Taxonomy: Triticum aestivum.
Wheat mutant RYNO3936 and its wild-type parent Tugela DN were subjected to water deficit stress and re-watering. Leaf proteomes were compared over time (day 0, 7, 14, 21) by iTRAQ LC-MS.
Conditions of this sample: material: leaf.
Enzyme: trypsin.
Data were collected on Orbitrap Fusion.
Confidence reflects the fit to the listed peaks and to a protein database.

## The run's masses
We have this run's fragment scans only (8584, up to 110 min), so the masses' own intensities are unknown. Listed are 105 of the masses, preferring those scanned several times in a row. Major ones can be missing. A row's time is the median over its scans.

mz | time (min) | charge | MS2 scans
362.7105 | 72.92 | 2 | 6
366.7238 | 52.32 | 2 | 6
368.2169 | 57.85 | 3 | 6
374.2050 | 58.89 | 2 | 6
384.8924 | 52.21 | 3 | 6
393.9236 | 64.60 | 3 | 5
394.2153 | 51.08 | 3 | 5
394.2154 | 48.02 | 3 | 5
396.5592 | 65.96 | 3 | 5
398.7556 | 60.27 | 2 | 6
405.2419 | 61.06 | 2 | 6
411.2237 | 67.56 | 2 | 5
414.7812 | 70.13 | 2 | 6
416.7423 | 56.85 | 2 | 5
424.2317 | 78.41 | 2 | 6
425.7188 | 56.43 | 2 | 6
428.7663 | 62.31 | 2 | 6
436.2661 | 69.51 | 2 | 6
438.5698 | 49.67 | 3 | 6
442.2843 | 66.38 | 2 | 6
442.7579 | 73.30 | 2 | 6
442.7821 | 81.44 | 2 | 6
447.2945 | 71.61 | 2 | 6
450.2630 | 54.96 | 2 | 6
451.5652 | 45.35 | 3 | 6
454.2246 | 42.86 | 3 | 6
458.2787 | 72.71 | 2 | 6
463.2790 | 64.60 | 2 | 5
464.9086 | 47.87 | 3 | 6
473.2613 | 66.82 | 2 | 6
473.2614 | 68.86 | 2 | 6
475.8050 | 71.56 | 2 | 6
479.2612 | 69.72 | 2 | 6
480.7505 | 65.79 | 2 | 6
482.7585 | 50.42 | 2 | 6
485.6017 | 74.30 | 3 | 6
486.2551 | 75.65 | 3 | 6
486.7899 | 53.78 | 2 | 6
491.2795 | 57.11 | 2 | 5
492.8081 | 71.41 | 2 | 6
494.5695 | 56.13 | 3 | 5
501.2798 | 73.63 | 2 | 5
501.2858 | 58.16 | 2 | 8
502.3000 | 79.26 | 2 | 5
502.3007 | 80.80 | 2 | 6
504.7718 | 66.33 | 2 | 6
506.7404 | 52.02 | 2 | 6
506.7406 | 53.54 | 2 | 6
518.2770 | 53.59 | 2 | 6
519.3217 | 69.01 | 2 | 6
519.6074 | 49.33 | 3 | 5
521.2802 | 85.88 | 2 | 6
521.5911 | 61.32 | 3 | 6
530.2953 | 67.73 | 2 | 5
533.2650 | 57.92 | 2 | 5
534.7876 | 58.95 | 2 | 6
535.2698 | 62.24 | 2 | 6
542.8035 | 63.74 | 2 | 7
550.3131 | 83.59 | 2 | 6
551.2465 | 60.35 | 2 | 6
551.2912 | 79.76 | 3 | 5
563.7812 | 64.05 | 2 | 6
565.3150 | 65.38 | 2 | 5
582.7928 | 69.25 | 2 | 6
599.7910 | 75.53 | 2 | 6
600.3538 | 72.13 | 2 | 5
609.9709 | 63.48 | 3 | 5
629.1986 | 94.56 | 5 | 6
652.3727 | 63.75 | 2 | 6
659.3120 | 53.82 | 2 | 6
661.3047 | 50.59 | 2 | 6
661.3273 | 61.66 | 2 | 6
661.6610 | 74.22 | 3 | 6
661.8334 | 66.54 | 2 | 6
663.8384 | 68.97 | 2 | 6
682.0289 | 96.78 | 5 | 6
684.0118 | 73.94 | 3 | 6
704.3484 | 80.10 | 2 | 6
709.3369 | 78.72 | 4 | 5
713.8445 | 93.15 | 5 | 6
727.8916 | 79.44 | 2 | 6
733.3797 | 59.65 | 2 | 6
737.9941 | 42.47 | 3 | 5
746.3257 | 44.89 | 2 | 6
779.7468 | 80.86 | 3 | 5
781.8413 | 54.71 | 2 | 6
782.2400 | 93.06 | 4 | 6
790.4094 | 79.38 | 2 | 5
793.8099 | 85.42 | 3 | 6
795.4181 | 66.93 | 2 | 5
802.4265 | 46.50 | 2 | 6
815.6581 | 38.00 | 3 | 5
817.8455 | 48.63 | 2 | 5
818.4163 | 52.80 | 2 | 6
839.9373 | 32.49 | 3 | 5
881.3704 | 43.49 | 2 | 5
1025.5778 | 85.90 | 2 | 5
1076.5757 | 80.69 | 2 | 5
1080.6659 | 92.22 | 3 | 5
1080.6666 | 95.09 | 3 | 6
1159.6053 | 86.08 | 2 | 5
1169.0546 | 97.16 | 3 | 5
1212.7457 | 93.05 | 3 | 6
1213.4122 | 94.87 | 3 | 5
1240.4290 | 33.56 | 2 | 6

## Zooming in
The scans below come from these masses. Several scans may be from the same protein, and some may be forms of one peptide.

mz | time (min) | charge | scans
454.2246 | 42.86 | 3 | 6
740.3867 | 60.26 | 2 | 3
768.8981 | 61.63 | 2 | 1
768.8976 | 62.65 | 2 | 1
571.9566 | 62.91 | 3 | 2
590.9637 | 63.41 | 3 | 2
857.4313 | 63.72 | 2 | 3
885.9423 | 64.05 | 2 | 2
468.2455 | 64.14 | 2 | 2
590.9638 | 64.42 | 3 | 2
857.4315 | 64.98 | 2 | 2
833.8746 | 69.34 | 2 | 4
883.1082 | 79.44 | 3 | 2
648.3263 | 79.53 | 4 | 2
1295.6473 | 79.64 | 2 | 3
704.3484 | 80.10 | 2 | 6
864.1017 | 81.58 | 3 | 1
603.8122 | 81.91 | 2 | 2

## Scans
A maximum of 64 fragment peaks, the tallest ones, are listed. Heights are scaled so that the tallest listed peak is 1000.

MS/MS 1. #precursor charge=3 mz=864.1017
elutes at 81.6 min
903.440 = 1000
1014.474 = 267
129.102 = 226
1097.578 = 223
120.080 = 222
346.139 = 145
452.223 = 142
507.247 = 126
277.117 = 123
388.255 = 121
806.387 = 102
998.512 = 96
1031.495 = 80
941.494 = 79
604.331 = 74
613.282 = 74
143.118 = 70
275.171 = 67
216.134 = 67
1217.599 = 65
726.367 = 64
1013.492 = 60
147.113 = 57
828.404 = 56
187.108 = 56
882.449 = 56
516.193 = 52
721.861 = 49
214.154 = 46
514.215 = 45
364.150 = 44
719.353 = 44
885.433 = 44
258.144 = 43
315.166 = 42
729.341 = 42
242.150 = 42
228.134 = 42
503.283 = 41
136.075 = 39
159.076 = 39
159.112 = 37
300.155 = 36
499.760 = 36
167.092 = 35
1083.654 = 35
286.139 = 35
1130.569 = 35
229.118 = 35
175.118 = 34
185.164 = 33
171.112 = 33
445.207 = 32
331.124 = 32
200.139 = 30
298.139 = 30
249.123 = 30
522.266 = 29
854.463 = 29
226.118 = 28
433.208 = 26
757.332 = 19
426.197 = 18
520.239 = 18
Assigned peaks: 147.113 is y1 | 275.171 is y3 | 388.255 is y4 | 503.283 is y5 | 604.331 is y6 | 719.353 is y7 | 806.387 is y8 | 903.440 is y9 | 452.223 is y9^2 | 1031.495 is y10 | 1130.569 is y11 | 1217.599 is y12 | 216.134 is b2 | 729.341 is b7 | 828.404 is b8 | 941.494 is b9 | 998.512 is b10 | 499.760 is b10^2 | 1097.578 is b11 | 129.102 is y1-H2O | 200.139 is y2-H2O | 258.144 is y3-NH3 | 885.433 is y9-H2O | 1013.492 is y10-H2O | 1014.474 is y10-NH3 | 507.247 is y10-H2O^2 | 721.861 is b14-H2O^2 | 143.118 is internal-IG-CO | 159.076 is internal-TG | 159.112 is internal-SV-CO | 171.112 is internal-IG | 187.108 is internal-SV | 226.118 is internal-QP | 228.134 is internal-VQ | 229.118 is internal-EV | 242.150 is internal-LGA | 249.123 is internal-FE-CO | 277.117 is internal-FE | 286.139 is internal-GEV | 315.166 is internal-SVQ | 346.139 is internal-FES-H2O | 364.150 is internal-FES | 433.208 is internal-GVFE | 514.215 is internal-PETGE | 516.193 is internal-PSDTD | 613.282 is internal-PETGEV | 120.080 is imm F
Top hit: SKPETGEVIGVFESVQPSDTDLGAK - 0.99
From: 33 kDa subunit of oxygen evolving system of photosystem II (CAMPLR22A2D_LOCUS2439, A0A9R1J1K1)

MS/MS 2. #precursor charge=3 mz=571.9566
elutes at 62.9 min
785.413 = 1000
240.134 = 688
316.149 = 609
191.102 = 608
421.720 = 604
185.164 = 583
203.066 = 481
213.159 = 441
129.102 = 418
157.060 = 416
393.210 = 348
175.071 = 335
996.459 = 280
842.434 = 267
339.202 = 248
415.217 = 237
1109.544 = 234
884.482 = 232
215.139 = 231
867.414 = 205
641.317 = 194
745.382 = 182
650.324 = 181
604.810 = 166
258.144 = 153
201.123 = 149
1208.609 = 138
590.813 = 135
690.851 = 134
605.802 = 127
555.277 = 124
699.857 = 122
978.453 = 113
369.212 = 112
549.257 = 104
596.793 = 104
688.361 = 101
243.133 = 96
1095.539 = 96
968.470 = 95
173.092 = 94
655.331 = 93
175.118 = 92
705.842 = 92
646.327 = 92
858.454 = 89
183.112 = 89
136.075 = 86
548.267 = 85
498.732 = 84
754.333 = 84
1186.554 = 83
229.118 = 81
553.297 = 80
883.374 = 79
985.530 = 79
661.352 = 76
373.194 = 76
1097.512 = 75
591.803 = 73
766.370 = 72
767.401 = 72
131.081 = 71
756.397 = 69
Assigned peaks: 191.102 is y2 | 1186.554 is y10 | 650.324 is y11^2 | 699.857 is y12^2 | 756.397 is y13^2 | 203.066 is b2 | 316.149 is b3 | 415.217 is b4 | 641.317 is b11^2 | 705.842 is b12^2 | 173.092 is y2-H2O | 690.851 is y12-H2O^2 | 175.071 is a2
Top hit: SDIVIETHKEEELTA - 0.50 / SDLVIETHKEEELTA - 0.50
From: Ferredoxin, chloroplastic (PETF, P00228)

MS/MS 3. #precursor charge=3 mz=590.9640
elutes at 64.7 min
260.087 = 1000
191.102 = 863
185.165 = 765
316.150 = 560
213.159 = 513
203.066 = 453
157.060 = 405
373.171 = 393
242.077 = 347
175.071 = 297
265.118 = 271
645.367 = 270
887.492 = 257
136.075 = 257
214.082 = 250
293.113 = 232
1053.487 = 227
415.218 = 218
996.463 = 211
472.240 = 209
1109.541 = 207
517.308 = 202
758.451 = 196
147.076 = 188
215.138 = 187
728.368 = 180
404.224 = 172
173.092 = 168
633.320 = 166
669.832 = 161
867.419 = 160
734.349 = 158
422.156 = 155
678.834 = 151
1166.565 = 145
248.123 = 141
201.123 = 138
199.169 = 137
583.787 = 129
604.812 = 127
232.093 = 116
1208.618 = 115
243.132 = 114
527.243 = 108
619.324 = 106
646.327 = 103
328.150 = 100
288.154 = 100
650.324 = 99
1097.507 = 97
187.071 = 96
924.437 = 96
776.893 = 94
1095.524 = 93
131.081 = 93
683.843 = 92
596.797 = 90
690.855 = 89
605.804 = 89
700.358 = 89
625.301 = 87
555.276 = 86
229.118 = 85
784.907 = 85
Assigned peaks: nothing assigned
Top hit: none found

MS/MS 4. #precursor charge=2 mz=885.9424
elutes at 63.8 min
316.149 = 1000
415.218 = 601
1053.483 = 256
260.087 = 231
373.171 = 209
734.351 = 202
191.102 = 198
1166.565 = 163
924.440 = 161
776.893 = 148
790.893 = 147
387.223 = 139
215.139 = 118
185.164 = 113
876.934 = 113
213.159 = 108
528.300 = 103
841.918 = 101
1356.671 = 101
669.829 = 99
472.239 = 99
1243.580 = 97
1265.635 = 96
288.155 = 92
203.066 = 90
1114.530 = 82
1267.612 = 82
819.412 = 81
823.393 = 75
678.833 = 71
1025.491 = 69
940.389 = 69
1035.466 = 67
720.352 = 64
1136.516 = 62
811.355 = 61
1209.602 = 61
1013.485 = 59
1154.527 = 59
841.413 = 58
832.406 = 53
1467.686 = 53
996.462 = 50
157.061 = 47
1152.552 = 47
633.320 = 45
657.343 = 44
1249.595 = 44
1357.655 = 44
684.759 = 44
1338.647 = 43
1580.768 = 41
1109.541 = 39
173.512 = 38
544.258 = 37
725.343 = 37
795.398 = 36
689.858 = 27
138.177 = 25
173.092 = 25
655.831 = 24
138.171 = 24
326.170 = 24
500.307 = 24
Assigned peaks: 191.102 is y2 | 819.412 is y7 | 1013.485 is y8 | 1114.530 is y9 | 1243.580 is y10 | 1356.671 is y11 | 678.833 is y11^2 | 203.066 is b2 | 316.149 is b3 | 415.218 is b4 | 528.300 is b5 | 657.343 is b6 | 1209.602 is b10 | 1338.647 is b11 | 669.829 is b11^2 | 1467.686 is b12 | 734.351 is b12^2 | 1580.768 is b13 | 790.893 is b13^2 | 841.413 is b14^2 | 173.092 is y2-H2O | 544.258 is y5-H2O | 996.462 is y8-NH3 | 725.343 is b12-H2O^2 | 832.406 is b14-H2O^2 | 288.155 is a3 | 387.223 is a4 | 500.307 is a5 | 876.934 is p-H2O^2 | 185.164 is internal-IV-CO | 213.159 is internal-IV | 215.139 is internal-LT | 841.918 is b14^2 isotope
Top hit: SDIVIETH(+57.02)KEEELTA - 0.85
From: Ferredoxin, chloroplastic (PETF, P00228)

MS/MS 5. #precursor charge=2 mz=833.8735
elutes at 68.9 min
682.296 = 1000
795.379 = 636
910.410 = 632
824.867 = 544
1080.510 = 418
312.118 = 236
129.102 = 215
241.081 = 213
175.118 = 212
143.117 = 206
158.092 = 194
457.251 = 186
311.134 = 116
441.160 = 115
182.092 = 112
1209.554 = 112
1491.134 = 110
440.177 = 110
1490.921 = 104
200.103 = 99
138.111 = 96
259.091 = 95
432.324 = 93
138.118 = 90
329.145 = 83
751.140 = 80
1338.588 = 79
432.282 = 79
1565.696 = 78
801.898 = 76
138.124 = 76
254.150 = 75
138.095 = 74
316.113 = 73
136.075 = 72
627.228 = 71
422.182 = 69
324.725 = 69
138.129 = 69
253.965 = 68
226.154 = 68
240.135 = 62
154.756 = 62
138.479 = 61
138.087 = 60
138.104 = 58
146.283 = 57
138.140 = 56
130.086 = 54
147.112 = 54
Assigned peaks: 175.118 is y1 | 422.182 is y3 | 682.296 is y5 | 795.379 is y6 | 910.410 is y7 | 1080.510 is y9 | 1209.554 is y10 | 1338.588 is y11 | 200.103 is b2 | 329.145 is b3 | 158.092 is y1-NH3 | 182.092 is b2-H2O | 311.134 is b3-H2O | 312.118 is b3-NH3 | 440.177 is b4-H2O | 441.160 is b4-NH3 | 627.228 is b6-NH3 | 824.867 is p-H2O^2 | 241.081 is internal-EE-H2O | 259.091 is internal-EE | 316.113 is internal-EEG | 136.075 is imm Y
Top hit: QAEEEGIDLPYSC(+57.02)R - 0.99
From: Ferredoxin, chloroplastic (PETF, P00228)

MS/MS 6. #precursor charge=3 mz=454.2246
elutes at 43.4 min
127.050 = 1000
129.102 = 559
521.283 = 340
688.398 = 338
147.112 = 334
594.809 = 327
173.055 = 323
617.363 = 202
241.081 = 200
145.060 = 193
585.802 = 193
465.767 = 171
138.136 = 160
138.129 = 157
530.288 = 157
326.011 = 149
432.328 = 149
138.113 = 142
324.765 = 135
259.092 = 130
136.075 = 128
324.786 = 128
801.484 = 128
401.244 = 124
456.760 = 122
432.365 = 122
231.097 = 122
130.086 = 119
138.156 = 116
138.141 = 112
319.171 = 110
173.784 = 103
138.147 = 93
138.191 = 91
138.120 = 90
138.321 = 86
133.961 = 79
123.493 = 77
Assigned peaks: 147.112 is y1 | 617.363 is y5 | 688.398 is y6 | 801.484 is y7 | 401.244 is y7^2 | 465.767 is y8^2 | 530.288 is y9^2 | 594.809 is y10^2 | 173.055 is b2 | 129.102 is y1-H2O | 130.086 is y1-NH3 | 456.760 is y8-H2O^2 | 521.283 is y9-H2O^2 | 585.802 is y10-H2O^2 | 145.060 is a2 | 231.097 is internal-EE-CO | 241.081 is internal-EE-H2O | 259.092 is internal-EE
Top hit: GDEEELAKENVK - 0.99
From: 33 kDa subunit of oxygen evolving system of photosystem II (CAMPLR22A2D_LOCUS2439, A0A9R1J1K1)

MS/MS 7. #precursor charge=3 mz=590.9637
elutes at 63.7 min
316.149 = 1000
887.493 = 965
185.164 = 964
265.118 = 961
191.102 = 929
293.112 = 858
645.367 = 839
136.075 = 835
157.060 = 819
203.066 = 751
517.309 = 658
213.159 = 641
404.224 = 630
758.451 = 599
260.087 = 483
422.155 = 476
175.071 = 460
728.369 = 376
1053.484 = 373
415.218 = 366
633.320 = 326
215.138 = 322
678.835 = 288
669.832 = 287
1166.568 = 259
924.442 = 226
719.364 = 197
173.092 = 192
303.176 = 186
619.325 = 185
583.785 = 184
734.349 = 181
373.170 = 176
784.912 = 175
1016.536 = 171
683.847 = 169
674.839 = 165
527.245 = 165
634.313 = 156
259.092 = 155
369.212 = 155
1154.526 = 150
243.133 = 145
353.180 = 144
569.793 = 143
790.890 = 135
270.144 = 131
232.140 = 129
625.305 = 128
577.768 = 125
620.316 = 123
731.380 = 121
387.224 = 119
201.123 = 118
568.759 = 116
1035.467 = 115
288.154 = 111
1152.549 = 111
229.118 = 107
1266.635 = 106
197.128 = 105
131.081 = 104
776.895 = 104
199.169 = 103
Assigned peaks: 191.102 is y2 | 678.835 is y11^2 | 728.369 is y12^2 | 784.912 is y13^2 | 203.066 is b2 | 316.149 is b3 | 415.218 is b4 | 669.832 is b11^2 | 734.349 is b12^2 | 790.890 is b13^2 | 173.092 is y2-H2O | 719.364 is y12-H2O^2 | 175.071 is a2 | 288.154 is a3 | 387.224 is a4
Top hit: SDIVIETH(+57.02)KEEELTA - 0.15 / SDIVIE(+57.02)THKEEELTA - 0.05 / SDIVIETHKE(+57.02)EELTA - 0.05 / SDIVIETHKEE(+57.02)ELTA - 0.05
From: Ferredoxin, chloroplastic (PETF, P00228), if the peptide is right

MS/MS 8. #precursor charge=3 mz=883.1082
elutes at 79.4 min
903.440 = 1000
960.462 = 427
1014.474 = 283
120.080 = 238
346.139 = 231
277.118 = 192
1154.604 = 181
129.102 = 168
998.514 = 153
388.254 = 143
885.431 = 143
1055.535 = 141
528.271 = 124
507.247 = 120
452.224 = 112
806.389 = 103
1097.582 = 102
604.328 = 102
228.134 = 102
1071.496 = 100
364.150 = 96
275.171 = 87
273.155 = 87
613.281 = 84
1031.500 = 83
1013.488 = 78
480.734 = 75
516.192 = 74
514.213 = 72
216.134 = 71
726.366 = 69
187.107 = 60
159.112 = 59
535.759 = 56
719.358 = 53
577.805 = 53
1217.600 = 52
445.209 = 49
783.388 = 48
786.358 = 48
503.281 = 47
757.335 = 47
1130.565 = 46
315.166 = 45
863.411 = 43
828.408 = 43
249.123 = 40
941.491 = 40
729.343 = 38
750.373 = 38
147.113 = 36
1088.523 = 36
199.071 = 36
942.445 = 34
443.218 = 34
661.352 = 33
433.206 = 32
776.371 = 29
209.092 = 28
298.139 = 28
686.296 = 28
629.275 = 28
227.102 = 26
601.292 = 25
Assigned peaks: 147.113 is y1 | 275.171 is y3 | 388.254 is y4 | 503.281 is y5 | 604.328 is y6 | 719.358 is y7 | 806.389 is y8 | 903.440 is y9 | 452.224 is y9^2 | 1031.500 is y10 | 1130.565 is y11 | 1217.600 is y12 | 273.155 is b2 | 786.358 is b7 | 885.431 is b8 | 443.218 is b8^2 | 998.514 is b9 | 1055.535 is b10 | 528.271 is b10^2 | 1154.604 is b11 | 577.805 is b11^2 | 129.102 is y1-H2O | 1013.488 is y10-H2O | 1014.474 is y10-NH3 | 507.247 is y10-H2O^2 | 750.373 is b14-H2O^2 | 159.112 is internal-SV-CO | 187.107 is internal-SV | 209.092 is internal-PE-H2O | 227.102 is internal-PE | 228.134 is internal-VQ | 249.123 is internal-FE-CO | 277.118 is internal-FE | 315.166 is internal-SVQ | 346.139 is internal-FES-H2O | 364.150 is internal-FES | 433.206 is internal-GVFE | 514.213 is internal-PETGE | 516.192 is internal-PSDTD | 613.281 is internal-PETGEV | 629.275 is internal-PSDTDL | 120.080 is imm F
Top hit: (+57.02)-SKPETGEVIGVFESVQPSDTDLGAK - 0.35 / SKPE(+57.02)TGEVIGVFESVQPSDTDLGAK - 0.15 / SKPETGE(+57.02)VIGVFESVQPSDTDLGAK - 0.15
From: 33 kDa subunit of oxygen evolving system of photosystem II (CAMPLR22A2D_LOCUS2439, A0A9R1J1K1), if the peptide is right

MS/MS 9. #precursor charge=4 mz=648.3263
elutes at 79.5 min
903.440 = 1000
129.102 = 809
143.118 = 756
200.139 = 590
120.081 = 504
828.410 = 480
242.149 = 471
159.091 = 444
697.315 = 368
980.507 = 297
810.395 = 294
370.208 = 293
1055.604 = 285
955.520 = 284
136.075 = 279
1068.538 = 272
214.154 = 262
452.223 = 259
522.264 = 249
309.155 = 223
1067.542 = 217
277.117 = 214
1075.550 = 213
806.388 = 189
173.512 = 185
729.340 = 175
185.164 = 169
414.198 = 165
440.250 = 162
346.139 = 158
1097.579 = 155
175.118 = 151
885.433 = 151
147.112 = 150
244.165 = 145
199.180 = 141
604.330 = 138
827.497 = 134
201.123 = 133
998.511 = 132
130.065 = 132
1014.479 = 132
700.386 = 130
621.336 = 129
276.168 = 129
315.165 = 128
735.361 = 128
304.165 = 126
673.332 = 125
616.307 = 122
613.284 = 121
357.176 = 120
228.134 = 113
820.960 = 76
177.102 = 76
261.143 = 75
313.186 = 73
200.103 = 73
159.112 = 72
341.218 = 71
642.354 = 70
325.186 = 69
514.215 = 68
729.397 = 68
The same neutral mass as scan 1, in a different charge state, but 2 min earlier. Shared peaks include scan 1's b8, b10, b11, y1, y6, y8, y9 and y9^2.
Assigned peaks: 147.112 is y1 | 604.330 is y6 | 806.388 is y8 | 903.440 is y9 | 452.223 is y9^2 | 313.186 is b3 | 729.340 is b7 | 828.410 is b8 | 998.511 is b10 | 1097.579 is b11 | 129.102 is y1-H2O | 200.139 is y2-H2O | 201.123 is y2-NH3 | 885.433 is y9-H2O | 1014.479 is y10-NH3 | 810.395 is b8-H2O | 980.507 is b10-H2O | 242.149 is internal-LGA | 304.165 is internal-GVF | 315.165 is internal-SVQ | 325.186 is internal-VQP | 357.176 is internal-DLGA | 514.215 is internal-PETGE | 613.284 is internal-PETGEV | 120.081 is imm F
Top hit: SKPETGEVIGVFESVQPSDTDLGAK - 0.90
From: 33 kDa subunit of oxygen evolving system of photosystem II (CAMPLR22A2D_LOCUS2439, A0A9R1J1K1)

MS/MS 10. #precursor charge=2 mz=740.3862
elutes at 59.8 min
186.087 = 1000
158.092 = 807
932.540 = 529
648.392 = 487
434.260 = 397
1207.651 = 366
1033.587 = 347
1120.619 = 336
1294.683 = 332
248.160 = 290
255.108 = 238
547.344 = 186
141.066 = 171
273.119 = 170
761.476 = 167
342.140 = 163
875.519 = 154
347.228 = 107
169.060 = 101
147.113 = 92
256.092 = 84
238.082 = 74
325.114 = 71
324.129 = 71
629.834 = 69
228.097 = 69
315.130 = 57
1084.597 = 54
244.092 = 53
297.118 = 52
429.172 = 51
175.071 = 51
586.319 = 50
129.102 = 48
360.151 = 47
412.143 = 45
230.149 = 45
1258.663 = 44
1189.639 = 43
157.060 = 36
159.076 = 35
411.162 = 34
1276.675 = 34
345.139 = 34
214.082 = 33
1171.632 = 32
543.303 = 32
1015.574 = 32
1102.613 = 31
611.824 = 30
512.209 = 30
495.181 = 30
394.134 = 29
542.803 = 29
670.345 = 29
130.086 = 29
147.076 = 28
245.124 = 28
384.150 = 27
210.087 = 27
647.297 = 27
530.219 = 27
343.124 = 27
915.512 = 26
Assigned peaks: 147.113 is y1 | 248.160 is y2 | 347.228 is y3 | 434.260 is y4 | 547.344 is y5 | 648.392 is y6 | 761.476 is y7 | 875.519 is y8 | 932.540 is y9 | 1033.587 is y10 | 1120.619 is y11 | 1207.651 is y12 | 1294.683 is y13 | 186.087 is b2 | 273.119 is b3 | 360.151 is b4 | 129.102 is y1-H2O | 130.086 is y1-NH3 | 230.149 is y2-H2O | 915.512 is y9-NH3 | 1015.574 is y10-H2O | 1102.613 is y11-H2O | 1189.639 is y12-H2O | 1276.675 is y13-H2O | 169.060 is b2-NH3 | 255.108 is b3-H2O | 256.092 is b3-NH3 | 342.140 is b4-H2O | 343.124 is b4-NH3 | 429.172 is b5-H2O | 530.219 is b6-H2O | 158.092 is a2 | 245.124 is a3 | 141.066 is internal-AS-H2O | 147.076 is internal-SS-CO | 157.060 is internal-SS-H2O | 159.076 is internal-AS | 175.071 is internal-SS
Top hit: NASSSTGNITLSVTK - 0.99
From: 33 kDa subunit of oxygen evolving system of photosystem II (CAMPLR22A2D_LOCUS2439, A0A9R1J1K1)

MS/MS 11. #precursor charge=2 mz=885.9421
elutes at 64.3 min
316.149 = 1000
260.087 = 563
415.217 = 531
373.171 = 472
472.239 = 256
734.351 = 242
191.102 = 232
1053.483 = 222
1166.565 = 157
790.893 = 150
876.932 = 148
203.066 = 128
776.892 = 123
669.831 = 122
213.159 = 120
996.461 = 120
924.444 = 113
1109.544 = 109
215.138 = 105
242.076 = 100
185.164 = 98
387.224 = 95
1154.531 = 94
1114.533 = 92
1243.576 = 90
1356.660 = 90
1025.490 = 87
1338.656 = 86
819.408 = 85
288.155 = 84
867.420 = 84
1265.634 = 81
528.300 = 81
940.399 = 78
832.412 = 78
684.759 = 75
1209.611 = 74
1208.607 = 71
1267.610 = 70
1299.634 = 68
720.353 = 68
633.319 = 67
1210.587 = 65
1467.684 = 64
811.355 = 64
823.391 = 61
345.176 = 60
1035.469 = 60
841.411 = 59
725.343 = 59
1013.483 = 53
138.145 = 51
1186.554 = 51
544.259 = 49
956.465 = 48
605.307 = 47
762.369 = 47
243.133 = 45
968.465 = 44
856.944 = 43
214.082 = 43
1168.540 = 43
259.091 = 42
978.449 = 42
The same precursor as scan 4. A modification may sit on another residue here, which would move the fragments between the two sites. Shared peaks include that scan's b11, b11^2, b12, b12^2, b13^2, b14^2, y2 and y7.
Assigned peaks: 191.102 is y2 | 819.408 is y7 | 956.465 is y8 | 1186.554 is y10 | 1299.634 is y11 | 260.087 is b2 | 373.171 is b3 | 472.239 is b4 | 1209.611 is b10 | 605.307 is b10^2 | 1338.656 is b11 | 669.831 is b11^2 | 1467.684 is b12 | 734.351 is b12^2 | 790.893 is b13^2 | 841.411 is b14^2 | 415.217 is y4-H2O | 544.259 is y5-H2O | 1168.540 is y10-H2O | 242.076 is b2-H2O | 725.343 is b12-H2O^2 | 832.412 is b14-H2O^2 | 345.176 is a3 | 876.932 is p-H2O^2 | 185.164 is internal-IV-CO | 213.159 is internal-IV | 215.138 is internal-LT | 243.133 is internal-IE | 259.091 is internal-EE
Top hit: (+57.02)-SDIVIETHKEEELTA - 0.55 / SDIVIETH(+57.02)KEEELTA - 0.15
From: Ferredoxin, chloroplastic (PETF, P00228), if the peptide is right

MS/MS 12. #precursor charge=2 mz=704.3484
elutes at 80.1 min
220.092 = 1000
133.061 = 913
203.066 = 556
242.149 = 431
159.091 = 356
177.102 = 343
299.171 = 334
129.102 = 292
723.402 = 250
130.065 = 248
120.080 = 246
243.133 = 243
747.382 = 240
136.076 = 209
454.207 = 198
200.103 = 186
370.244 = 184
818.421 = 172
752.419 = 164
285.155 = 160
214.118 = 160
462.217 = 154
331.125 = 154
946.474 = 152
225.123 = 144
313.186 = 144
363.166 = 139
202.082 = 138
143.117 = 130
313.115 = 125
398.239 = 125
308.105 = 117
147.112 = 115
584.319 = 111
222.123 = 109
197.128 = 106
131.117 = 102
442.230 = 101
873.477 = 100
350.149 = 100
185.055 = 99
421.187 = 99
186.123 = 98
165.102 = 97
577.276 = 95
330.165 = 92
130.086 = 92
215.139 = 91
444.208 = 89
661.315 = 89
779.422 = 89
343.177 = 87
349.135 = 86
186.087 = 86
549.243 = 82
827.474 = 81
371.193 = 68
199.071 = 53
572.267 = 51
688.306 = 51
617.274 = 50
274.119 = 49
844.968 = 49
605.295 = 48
Assigned peaks: 133.061 is y1 | 220.092 is y2 | 349.135 is y3 | 462.217 is y4 | 661.315 is y6 | 242.149 is b2 | 299.171 is b3 | 398.239 is b4 | 584.319 is b5 | 747.382 is b6 | 818.421 is b7 | 946.474 is b8 | 202.082 is y2-H2O | 203.066 is y2-NH3 | 331.125 is y3-H2O | 444.208 is y4-H2O | 572.267 is y5-H2O | 225.123 is b2-NH3 | 370.244 is a4 | 186.087 is internal-QG | 200.103 is internal-AQ | 215.139 is internal-LE-CO | 243.133 is internal-LE | 285.155 is internal-QGV | 313.186 is internal-AQL | 330.165 is internal-LES | 343.177 is internal-GVW | 350.149 is internal-WY | 363.166 is internal-YAQ | 371.193 is internal-QLE | 421.187 is internal-WYA | 442.230 is internal-AQLE | 549.243 is internal-WYAQ | 136.076 is imm Y | 159.091 is imm W
Top hit: IQGVWYAQLESN - 0.99
From: 33 kDa subunit of oxygen evolving system of photosystem II (CAMPLR22A2D_LOCUS2439, A0A9R1J1K1)

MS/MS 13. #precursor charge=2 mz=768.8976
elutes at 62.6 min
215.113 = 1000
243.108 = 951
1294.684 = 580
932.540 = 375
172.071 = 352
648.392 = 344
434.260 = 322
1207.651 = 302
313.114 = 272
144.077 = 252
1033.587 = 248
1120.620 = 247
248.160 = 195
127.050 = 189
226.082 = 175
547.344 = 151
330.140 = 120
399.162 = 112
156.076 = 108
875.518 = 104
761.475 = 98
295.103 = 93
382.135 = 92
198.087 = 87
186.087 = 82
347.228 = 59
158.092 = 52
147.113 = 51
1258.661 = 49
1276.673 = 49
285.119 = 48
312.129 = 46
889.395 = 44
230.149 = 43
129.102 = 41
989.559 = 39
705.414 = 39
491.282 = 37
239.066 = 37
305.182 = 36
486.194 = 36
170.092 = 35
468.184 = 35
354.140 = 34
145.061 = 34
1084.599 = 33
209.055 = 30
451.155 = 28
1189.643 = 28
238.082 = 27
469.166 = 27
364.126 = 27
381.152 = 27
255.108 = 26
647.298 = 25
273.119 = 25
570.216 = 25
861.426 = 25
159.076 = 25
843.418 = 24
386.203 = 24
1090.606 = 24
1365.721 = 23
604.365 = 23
Compared with scan 10, this peptide measures about 57.02 Da heavier. Shared peaks include that scan's y6, y7, y8, y9, y10, y11, y12 and y13. Shifted by that mass: that scan's b2 to 243.108, b3 to 330.140.
Assigned peaks: 147.113 is y1 | 248.160 is y2 | 347.228 is y3 | 434.260 is y4 | 547.344 is y5 | 648.392 is y6 | 761.475 is y7 | 875.518 is y8 | 932.540 is y9 | 1033.587 is y10 | 1120.620 is y11 | 1207.651 is y12 | 1294.684 is y13 | 1365.721 is y14 | 172.071 is b1 | 243.108 is b2 | 330.140 is b3 | 889.395 is b9 | 129.102 is y1-H2O | 230.149 is y2-H2O | 1189.643 is y12-H2O | 1276.673 is y13-H2O | 226.082 is b2-NH3 | 312.129 is b3-H2O | 313.114 is b3-NH3 | 399.162 is b4-H2O | 486.194 is b5-H2O | 144.077 is a1 | 215.113 is a2 | 159.076 is internal-AS | 255.108 is internal-TGN-H2O | 273.119 is internal-TGN | 386.203 is internal-TGNI
Top hit: (+57.02)-NASSSTGNITLSVTK - 0.75
From: 33 kDa subunit of oxygen evolving system of photosystem II (CAMPLR22A2D_LOCUS2439, A0A9R1J1K1), if the peptide is right

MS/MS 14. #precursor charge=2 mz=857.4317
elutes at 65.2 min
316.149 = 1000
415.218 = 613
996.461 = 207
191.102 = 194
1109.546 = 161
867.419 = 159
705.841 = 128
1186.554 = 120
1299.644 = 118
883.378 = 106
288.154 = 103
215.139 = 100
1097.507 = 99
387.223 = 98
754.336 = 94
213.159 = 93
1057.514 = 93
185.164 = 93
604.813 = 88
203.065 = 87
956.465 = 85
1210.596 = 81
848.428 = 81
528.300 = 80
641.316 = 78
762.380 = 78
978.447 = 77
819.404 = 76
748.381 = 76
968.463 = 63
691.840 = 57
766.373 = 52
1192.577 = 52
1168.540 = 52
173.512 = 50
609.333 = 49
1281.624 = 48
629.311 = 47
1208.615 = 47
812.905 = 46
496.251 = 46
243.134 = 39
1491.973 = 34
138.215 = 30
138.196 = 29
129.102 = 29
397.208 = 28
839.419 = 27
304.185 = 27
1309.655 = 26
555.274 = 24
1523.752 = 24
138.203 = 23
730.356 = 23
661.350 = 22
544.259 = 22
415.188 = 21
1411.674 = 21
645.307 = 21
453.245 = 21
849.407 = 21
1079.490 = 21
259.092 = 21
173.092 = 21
Assigned peaks: 191.102 is y2 | 304.185 is y3 | 819.404 is y7 | 956.465 is y8 | 1057.514 is y9 | 1186.554 is y10 | 1299.644 is y11 | 203.065 is b2 | 316.149 is b3 | 415.218 is b4 | 528.300 is b5 | 1281.624 is b11 | 641.316 is b11^2 | 705.841 is b12^2 | 1523.752 is b13 | 762.380 is b13^2 | 812.905 is b14^2 | 173.092 is y2-H2O | 544.259 is y5-H2O | 1168.540 is y10-H2O | 397.208 is b4-H2O | 288.154 is a3 | 387.223 is a4 | 848.428 is p-H2O^2 | 185.164 is internal-IV-CO | 213.159 is internal-IV | 215.139 is internal-LT | 243.134 is internal-IE | 259.092 is internal-EE | 496.251 is internal-ETHK
Top hit: SDIVIETHKEEELTA - 0.50 / SDLVIETHKEEELTA - 0.50
From: Ferredoxin, chloroplastic (PETF, P00228)

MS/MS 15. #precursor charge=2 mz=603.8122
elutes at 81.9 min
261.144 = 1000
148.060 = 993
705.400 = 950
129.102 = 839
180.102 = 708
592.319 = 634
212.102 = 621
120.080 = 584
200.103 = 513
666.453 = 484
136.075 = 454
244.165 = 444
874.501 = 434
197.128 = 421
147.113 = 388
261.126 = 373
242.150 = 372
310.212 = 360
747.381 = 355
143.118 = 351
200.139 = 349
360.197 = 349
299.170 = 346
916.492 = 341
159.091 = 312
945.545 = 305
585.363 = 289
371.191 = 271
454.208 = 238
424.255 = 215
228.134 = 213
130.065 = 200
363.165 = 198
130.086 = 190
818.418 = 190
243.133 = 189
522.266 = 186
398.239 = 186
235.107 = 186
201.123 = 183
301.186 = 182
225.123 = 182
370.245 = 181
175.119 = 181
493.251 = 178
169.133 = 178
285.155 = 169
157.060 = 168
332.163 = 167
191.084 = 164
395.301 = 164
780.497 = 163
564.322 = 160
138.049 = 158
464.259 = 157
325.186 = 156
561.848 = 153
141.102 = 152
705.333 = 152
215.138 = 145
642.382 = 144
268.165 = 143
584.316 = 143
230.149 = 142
Compared with scan 12, this peptide measures about 201.07 Da lighter. The peaks in common include that scan's b2, b3, b4, b5, b6 and b7. Shifted by that mass: that scan's y3 to 148.060 (y1 here), y4 to 261.144 (y2 here).
Assigned peaks: 148.060 is y1 | 261.144 is y2 | 242.150 is b2 | 299.170 is b3 | 398.239 is b4 | 584.316 is b5 | 747.381 is b6 | 818.418 is b7 | 243.133 is y2-H2O | 371.191 is y3-H2O | 225.123 is b2-NH3 | 370.245 is a4 | 285.155 is internal-QGV | 363.165 is internal-YAQ | 136.075 is imm Y | 159.091 is imm W
Top hit: IQGVWYAQLE - 0.99
From: 33 kDa subunit of oxygen evolving system of photosystem II (CAMPLR22A2D_LOCUS2439, A0A9R1J1K1)

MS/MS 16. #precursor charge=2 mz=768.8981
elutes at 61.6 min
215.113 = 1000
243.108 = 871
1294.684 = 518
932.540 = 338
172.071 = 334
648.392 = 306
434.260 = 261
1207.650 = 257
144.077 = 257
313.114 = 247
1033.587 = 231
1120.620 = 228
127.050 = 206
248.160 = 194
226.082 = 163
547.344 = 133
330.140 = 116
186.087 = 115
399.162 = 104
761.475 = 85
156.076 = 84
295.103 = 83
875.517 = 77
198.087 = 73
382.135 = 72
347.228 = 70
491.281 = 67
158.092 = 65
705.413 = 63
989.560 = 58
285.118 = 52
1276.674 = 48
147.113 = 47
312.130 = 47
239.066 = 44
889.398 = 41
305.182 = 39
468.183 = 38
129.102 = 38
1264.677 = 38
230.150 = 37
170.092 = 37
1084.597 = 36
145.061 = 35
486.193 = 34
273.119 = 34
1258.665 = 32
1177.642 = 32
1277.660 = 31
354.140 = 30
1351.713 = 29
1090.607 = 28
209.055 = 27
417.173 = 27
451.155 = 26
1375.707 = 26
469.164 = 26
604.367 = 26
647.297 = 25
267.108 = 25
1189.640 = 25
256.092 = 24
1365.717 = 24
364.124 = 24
Compared with scan 10, this peptide measures about 57.02 Da heavier. Recurring here: that scan's y6, y7, y8, y9, y10, y11, y12 and y13. Shifted by that mass: that scan's b2 to 243.108, b3 to 330.140, b4 to 417.173.
Assigned peaks: 147.113 is y1 | 248.160 is y2 | 347.228 is y3 | 434.260 is y4 | 547.344 is y5 | 648.392 is y6 | 761.475 is y7 | 875.517 is y8 | 932.540 is y9 | 1033.587 is y10 | 1120.620 is y11 | 1207.650 is y12 | 1294.684 is y13 | 1365.717 is y14 | 172.071 is b1 | 243.108 is b2 | 330.140 is b3 | 417.173 is b4 | 889.398 is b9 | 129.102 is y1-H2O | 230.150 is y2-H2O | 1189.640 is y12-H2O | 1276.674 is y13-H2O | 1277.660 is y13-NH3 | 226.082 is b2-NH3 | 312.130 is b3-H2O | 313.114 is b3-NH3 | 399.162 is b4-H2O | 486.193 is b5-H2O | 144.077 is a1 | 215.113 is a2 | 273.119 is internal-TGN
Top hit: (+57.02)-NASSSTGNITLSVTK - 0.65
From: 33 kDa subunit of oxygen evolving system of photosystem II (CAMPLR22A2D_LOCUS2439, A0A9R1J1K1), if the peptide is right

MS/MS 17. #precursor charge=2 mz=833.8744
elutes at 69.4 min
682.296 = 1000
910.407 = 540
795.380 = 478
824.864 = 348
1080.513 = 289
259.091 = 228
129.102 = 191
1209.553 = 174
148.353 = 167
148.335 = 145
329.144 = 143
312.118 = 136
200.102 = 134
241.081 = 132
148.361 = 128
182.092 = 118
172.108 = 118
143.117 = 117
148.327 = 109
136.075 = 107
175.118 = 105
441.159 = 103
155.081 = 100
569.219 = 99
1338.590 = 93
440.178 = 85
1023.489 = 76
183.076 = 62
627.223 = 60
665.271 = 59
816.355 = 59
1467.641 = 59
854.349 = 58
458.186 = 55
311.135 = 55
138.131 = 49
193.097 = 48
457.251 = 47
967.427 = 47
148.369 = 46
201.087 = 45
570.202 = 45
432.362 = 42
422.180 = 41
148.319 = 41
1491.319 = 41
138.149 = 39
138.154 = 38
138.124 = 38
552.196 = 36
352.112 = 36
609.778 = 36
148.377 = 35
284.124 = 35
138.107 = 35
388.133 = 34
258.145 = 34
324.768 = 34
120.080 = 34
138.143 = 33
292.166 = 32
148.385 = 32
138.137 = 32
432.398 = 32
The same precursor as scan 5. Recurring here: that scan's y1, y3, y5, y6, y7, y9, y10 and y11.
Assigned peaks: 175.118 is y1 | 422.180 is y3 | 682.296 is y5 | 795.380 is y6 | 910.407 is y7 | 1023.489 is y8 | 1080.513 is y9 | 1209.553 is y10 | 1338.590 is y11 | 1467.641 is y12 | 200.102 is b2 | 329.144 is b3 | 458.186 is b4 | 665.271 is y5-NH3 | 182.092 is b2-H2O | 183.076 is b2-NH3 | 311.135 is b3-H2O | 312.118 is b3-NH3 | 440.178 is b4-H2O | 441.159 is b4-NH3 | 569.219 is b5-H2O | 570.202 is b5-NH3 | 627.223 is b6-NH3 | 854.349 is b8-H2O | 967.427 is b9-H2O | 172.108 is a2 | 824.864 is p-H2O^2 | 201.087 is internal-AE | 241.081 is internal-EE-H2O | 259.091 is internal-EE | 388.133 is internal-EEE | 136.075 is imm Y
Top hit: QAEEEGIDLPYSC(+57.02)R - 0.99
From: Ferredoxin, chloroplastic (PETF, P00228)

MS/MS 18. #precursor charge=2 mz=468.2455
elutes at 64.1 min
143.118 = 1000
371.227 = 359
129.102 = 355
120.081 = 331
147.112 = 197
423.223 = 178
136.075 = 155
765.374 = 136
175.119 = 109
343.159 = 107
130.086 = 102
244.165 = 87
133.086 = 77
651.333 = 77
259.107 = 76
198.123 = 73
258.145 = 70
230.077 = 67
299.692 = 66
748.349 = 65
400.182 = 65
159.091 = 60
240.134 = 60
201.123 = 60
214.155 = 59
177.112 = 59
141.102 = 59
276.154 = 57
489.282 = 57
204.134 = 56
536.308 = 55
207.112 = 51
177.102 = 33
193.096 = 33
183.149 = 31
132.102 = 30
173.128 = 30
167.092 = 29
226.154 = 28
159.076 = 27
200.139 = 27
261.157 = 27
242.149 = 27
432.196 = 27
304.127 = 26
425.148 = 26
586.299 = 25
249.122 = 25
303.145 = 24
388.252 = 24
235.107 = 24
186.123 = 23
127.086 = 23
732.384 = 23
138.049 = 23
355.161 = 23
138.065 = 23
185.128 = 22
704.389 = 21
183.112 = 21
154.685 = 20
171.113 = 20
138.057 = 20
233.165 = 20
Assigned peaks: 147.112 is y1 | 276.154 is y2 | 423.223 is y3 | 536.308 is y4 | 343.159 is b3 | 400.182 is b4 | 129.102 is y1-H2O | 130.086 is y1-NH3 | 258.145 is y2-H2O | 201.123 is a2 | 120.081 is imm F
Top hit: EVNGLFEK - 0.98
From: Disease resistance protein RPM1 (CFC21_085557, A0A9R1ID97)

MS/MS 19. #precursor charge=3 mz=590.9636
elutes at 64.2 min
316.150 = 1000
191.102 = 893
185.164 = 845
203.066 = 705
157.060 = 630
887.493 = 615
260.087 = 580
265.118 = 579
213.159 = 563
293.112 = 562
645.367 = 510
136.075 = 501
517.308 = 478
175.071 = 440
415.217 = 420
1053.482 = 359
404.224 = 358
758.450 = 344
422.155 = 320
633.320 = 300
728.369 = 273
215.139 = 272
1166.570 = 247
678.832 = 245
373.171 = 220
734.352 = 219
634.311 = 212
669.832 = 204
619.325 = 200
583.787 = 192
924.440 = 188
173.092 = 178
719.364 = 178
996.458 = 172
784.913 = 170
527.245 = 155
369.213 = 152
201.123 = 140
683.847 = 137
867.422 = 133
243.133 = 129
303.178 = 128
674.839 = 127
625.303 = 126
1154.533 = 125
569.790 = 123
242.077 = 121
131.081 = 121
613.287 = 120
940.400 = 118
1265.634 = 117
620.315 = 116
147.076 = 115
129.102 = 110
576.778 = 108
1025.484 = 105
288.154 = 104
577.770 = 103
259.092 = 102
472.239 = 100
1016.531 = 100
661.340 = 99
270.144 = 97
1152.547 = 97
Assigned peaks: 191.102 is y2 | 678.832 is y11^2 | 728.369 is y12^2 | 784.913 is y13^2 | 203.066 is b2 | 316.150 is b3 | 415.217 is b4 | 669.832 is b11^2 | 734.352 is b12^2 | 173.092 is y2-H2O | 996.458 is y8-NH3 | 613.287 is y10-H2O^2 | 719.364 is y12-H2O^2 | 175.071 is a2 | 288.154 is a3
Top hit: SDIVIETH(+57.02)KEEELTA - 0.15 / SDIVIETHKE(+57.02)EELTA - 0.05 / SDIVIETHKEE(+57.02)ELTA - 0.05 / SDIVIE(+57.02)THKEEELTA - 0.05
From: Ferredoxin, chloroplastic (PETF, P00228), if the peptide is right

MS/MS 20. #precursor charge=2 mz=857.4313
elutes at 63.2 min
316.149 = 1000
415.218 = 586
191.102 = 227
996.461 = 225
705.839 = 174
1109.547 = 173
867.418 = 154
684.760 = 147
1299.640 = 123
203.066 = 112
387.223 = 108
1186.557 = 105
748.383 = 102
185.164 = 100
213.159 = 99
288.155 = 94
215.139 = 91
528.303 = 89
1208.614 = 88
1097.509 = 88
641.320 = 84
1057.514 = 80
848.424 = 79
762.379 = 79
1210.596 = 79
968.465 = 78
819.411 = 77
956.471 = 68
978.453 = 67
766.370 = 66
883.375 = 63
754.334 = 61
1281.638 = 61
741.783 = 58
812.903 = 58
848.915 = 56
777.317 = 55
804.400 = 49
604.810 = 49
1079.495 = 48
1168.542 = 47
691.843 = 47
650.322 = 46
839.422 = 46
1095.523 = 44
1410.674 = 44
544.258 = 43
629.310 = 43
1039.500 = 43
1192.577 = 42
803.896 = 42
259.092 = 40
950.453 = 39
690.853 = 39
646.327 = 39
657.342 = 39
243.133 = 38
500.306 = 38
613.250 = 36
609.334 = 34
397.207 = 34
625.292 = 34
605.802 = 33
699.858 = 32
Assigned peaks: 191.102 is y2 | 819.411 is y7 | 956.471 is y8 | 1057.514 is y9 | 1186.557 is y10 | 1299.640 is y11 | 650.322 is y11^2 | 699.858 is y12^2 | 203.066 is b2 | 316.149 is b3 | 415.218 is b4 | 528.303 is b5 | 657.342 is b6 | 1281.638 is b11 | 641.320 is b11^2 | 1410.674 is b12 | 705.839 is b12^2 | 762.379 is b13^2 | 812.903 is b14^2 | 544.258 is y5-H2O | 1039.500 is y9-H2O | 1168.542 is y10-H2O | 690.853 is y12-H2O^2 | 397.207 is b4-H2O | 803.896 is b14-H2O^2 | 804.400 is b14-NH3^2 | 288.155 is a3 | 387.223 is a4 | 500.306 is a5 | 848.424 is p-H2O^2 | 848.915 is p-NH3^2 | 185.164 is internal-IV-CO | 213.159 is internal-IV | 215.139 is internal-LT | 243.133 is internal-IE | 259.092 is internal-EE
Top hit: SDIVIETHKEEELTA - 0.50 / SDLVIETHKEEELTA - 0.50
From: Ferredoxin, chloroplastic (PETF, P00228)

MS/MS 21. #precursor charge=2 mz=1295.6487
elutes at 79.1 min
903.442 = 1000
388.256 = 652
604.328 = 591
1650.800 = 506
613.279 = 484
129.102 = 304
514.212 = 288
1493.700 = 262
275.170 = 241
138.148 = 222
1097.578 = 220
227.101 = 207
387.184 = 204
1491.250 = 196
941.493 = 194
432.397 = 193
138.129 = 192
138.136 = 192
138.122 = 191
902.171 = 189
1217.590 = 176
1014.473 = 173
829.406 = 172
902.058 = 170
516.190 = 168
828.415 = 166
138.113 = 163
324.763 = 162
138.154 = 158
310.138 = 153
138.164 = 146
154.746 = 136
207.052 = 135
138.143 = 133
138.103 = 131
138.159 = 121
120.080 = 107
Same neutral mass as scan 1, in a different charge state, but 2 min earlier. Recurring here: that scan's b8, b9, b11, y3, y4, y6, y9 and y12.
Assigned peaks: 275.170 is y3 | 388.256 is y4 | 604.328 is y6 | 903.442 is y9 | 1217.590 is y12 | 1493.700 is y14 | 828.415 is b8 | 941.493 is b9 | 1097.578 is b11 | 129.102 is y1-H2O | 1014.473 is y10-NH3 | 227.101 is internal-PE | 387.184 is internal-TGEV | 514.212 is internal-PETGE | 516.190 is internal-PSDTD | 613.279 is internal-PETGEV | 120.080 is imm F
Top hit: SKPETGEVIGVFESVQPSDTDLGAK - 0.90
From: 33 kDa subunit of oxygen evolving system of photosystem II (CAMPLR22A2D_LOCUS2439, A0A9R1J1K1)

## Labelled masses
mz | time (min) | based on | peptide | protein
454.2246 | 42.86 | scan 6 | GDEEELAKENVK | 33 kDa subunit of oxygen evolving system of photosystem II (A0A9R1J1K1)
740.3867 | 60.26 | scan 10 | NASSSTGNITLSVTK | 33 kDa subunit of oxygen evolving system of photosystem II (A0A9R1J1K1)
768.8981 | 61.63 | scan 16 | (+57.02)-NASSSTGNITLSVTK (uncertain) | 33 kDa subunit of oxygen evolving system of photosystem II (A0A9R1J1K1), if the peptide is right
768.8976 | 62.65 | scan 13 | (+57.02)-NASSSTGNITLSVTK (uncertain) | 33 kDa subunit of oxygen evolving system of photosystem II (A0A9R1J1K1), if the peptide is right
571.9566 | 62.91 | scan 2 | SDIVIETHKEEELTA (I or L uncertain) | PETF
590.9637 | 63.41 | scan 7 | SDIVIETH(+57.02)KEEELTA (only a guess) | PETF, if the peptide is right
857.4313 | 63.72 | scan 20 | SDIVIETHKEEELTA (I or L uncertain) | PETF
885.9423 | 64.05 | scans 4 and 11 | SDIVIETH(+57.02)KEEELTA | PETF
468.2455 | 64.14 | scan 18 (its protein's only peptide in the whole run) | EVNGLFEK | Disease resistance protein RPM1 (A0A9R1ID97) (rests on one peptide)
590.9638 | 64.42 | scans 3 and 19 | SDIVIETH(+57.02)KEEELTA (only a guess) | PETF, if the peptide is right
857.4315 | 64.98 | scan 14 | SDIVIETHKEEELTA (I or L uncertain) | PETF
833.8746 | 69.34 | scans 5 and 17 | QAEEEGIDLPYSC(+57.02)R | PETF
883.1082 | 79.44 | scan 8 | (+57.02)-SKPETGEVIGVFESVQPSDTDLGAK (only a guess) | 33 kDa subunit of oxygen evolving system of photosystem II (A0A9R1J1K1), if the peptide is right
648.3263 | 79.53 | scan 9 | SKPETGEVIGVFESVQPSDTDLGAK | 33 kDa subunit of oxygen evolving system of photosystem II (A0A9R1J1K1)
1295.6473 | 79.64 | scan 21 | SKPETGEVIGVFESVQPSDTDLGAK | 33 kDa subunit of oxygen evolving system of photosystem II (A0A9R1J1K1)
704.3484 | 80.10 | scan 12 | IQGVWYAQLESN | 33 kDa subunit of oxygen evolving system of photosystem II (A0A9R1J1K1)
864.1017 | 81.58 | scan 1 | SKPETGEVIGVFESVQPSDTDLGAK | 33 kDa subunit of oxygen evolving system of photosystem II (A0A9R1J1K1)
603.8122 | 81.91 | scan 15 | IQGVWYAQLE | 33 kDa subunit of oxygen evolving system of photosystem II (A0A9R1J1K1)

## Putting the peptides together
- Scans 1, 6, 9, 10, 12, 15 and 21: 5 peptides of 33 kDa subunit of oxygen evolving system of photosystem II (CAMPLR22A2D_LOCUS2439, A0A9R1J1K1). These scans cover residues 263-314 and 321-332 of its 332 residues. Scans 8, 13 and 16 may belong here too.
- Scans 2, 4, 5, 14, 17 and 20: 2 peptides of Ferredoxin, chloroplastic (PETF, P00228). These scans cover residues 73-86 and 129-143 of its 143 residues. Scans 7, 11 and 19 may belong here too.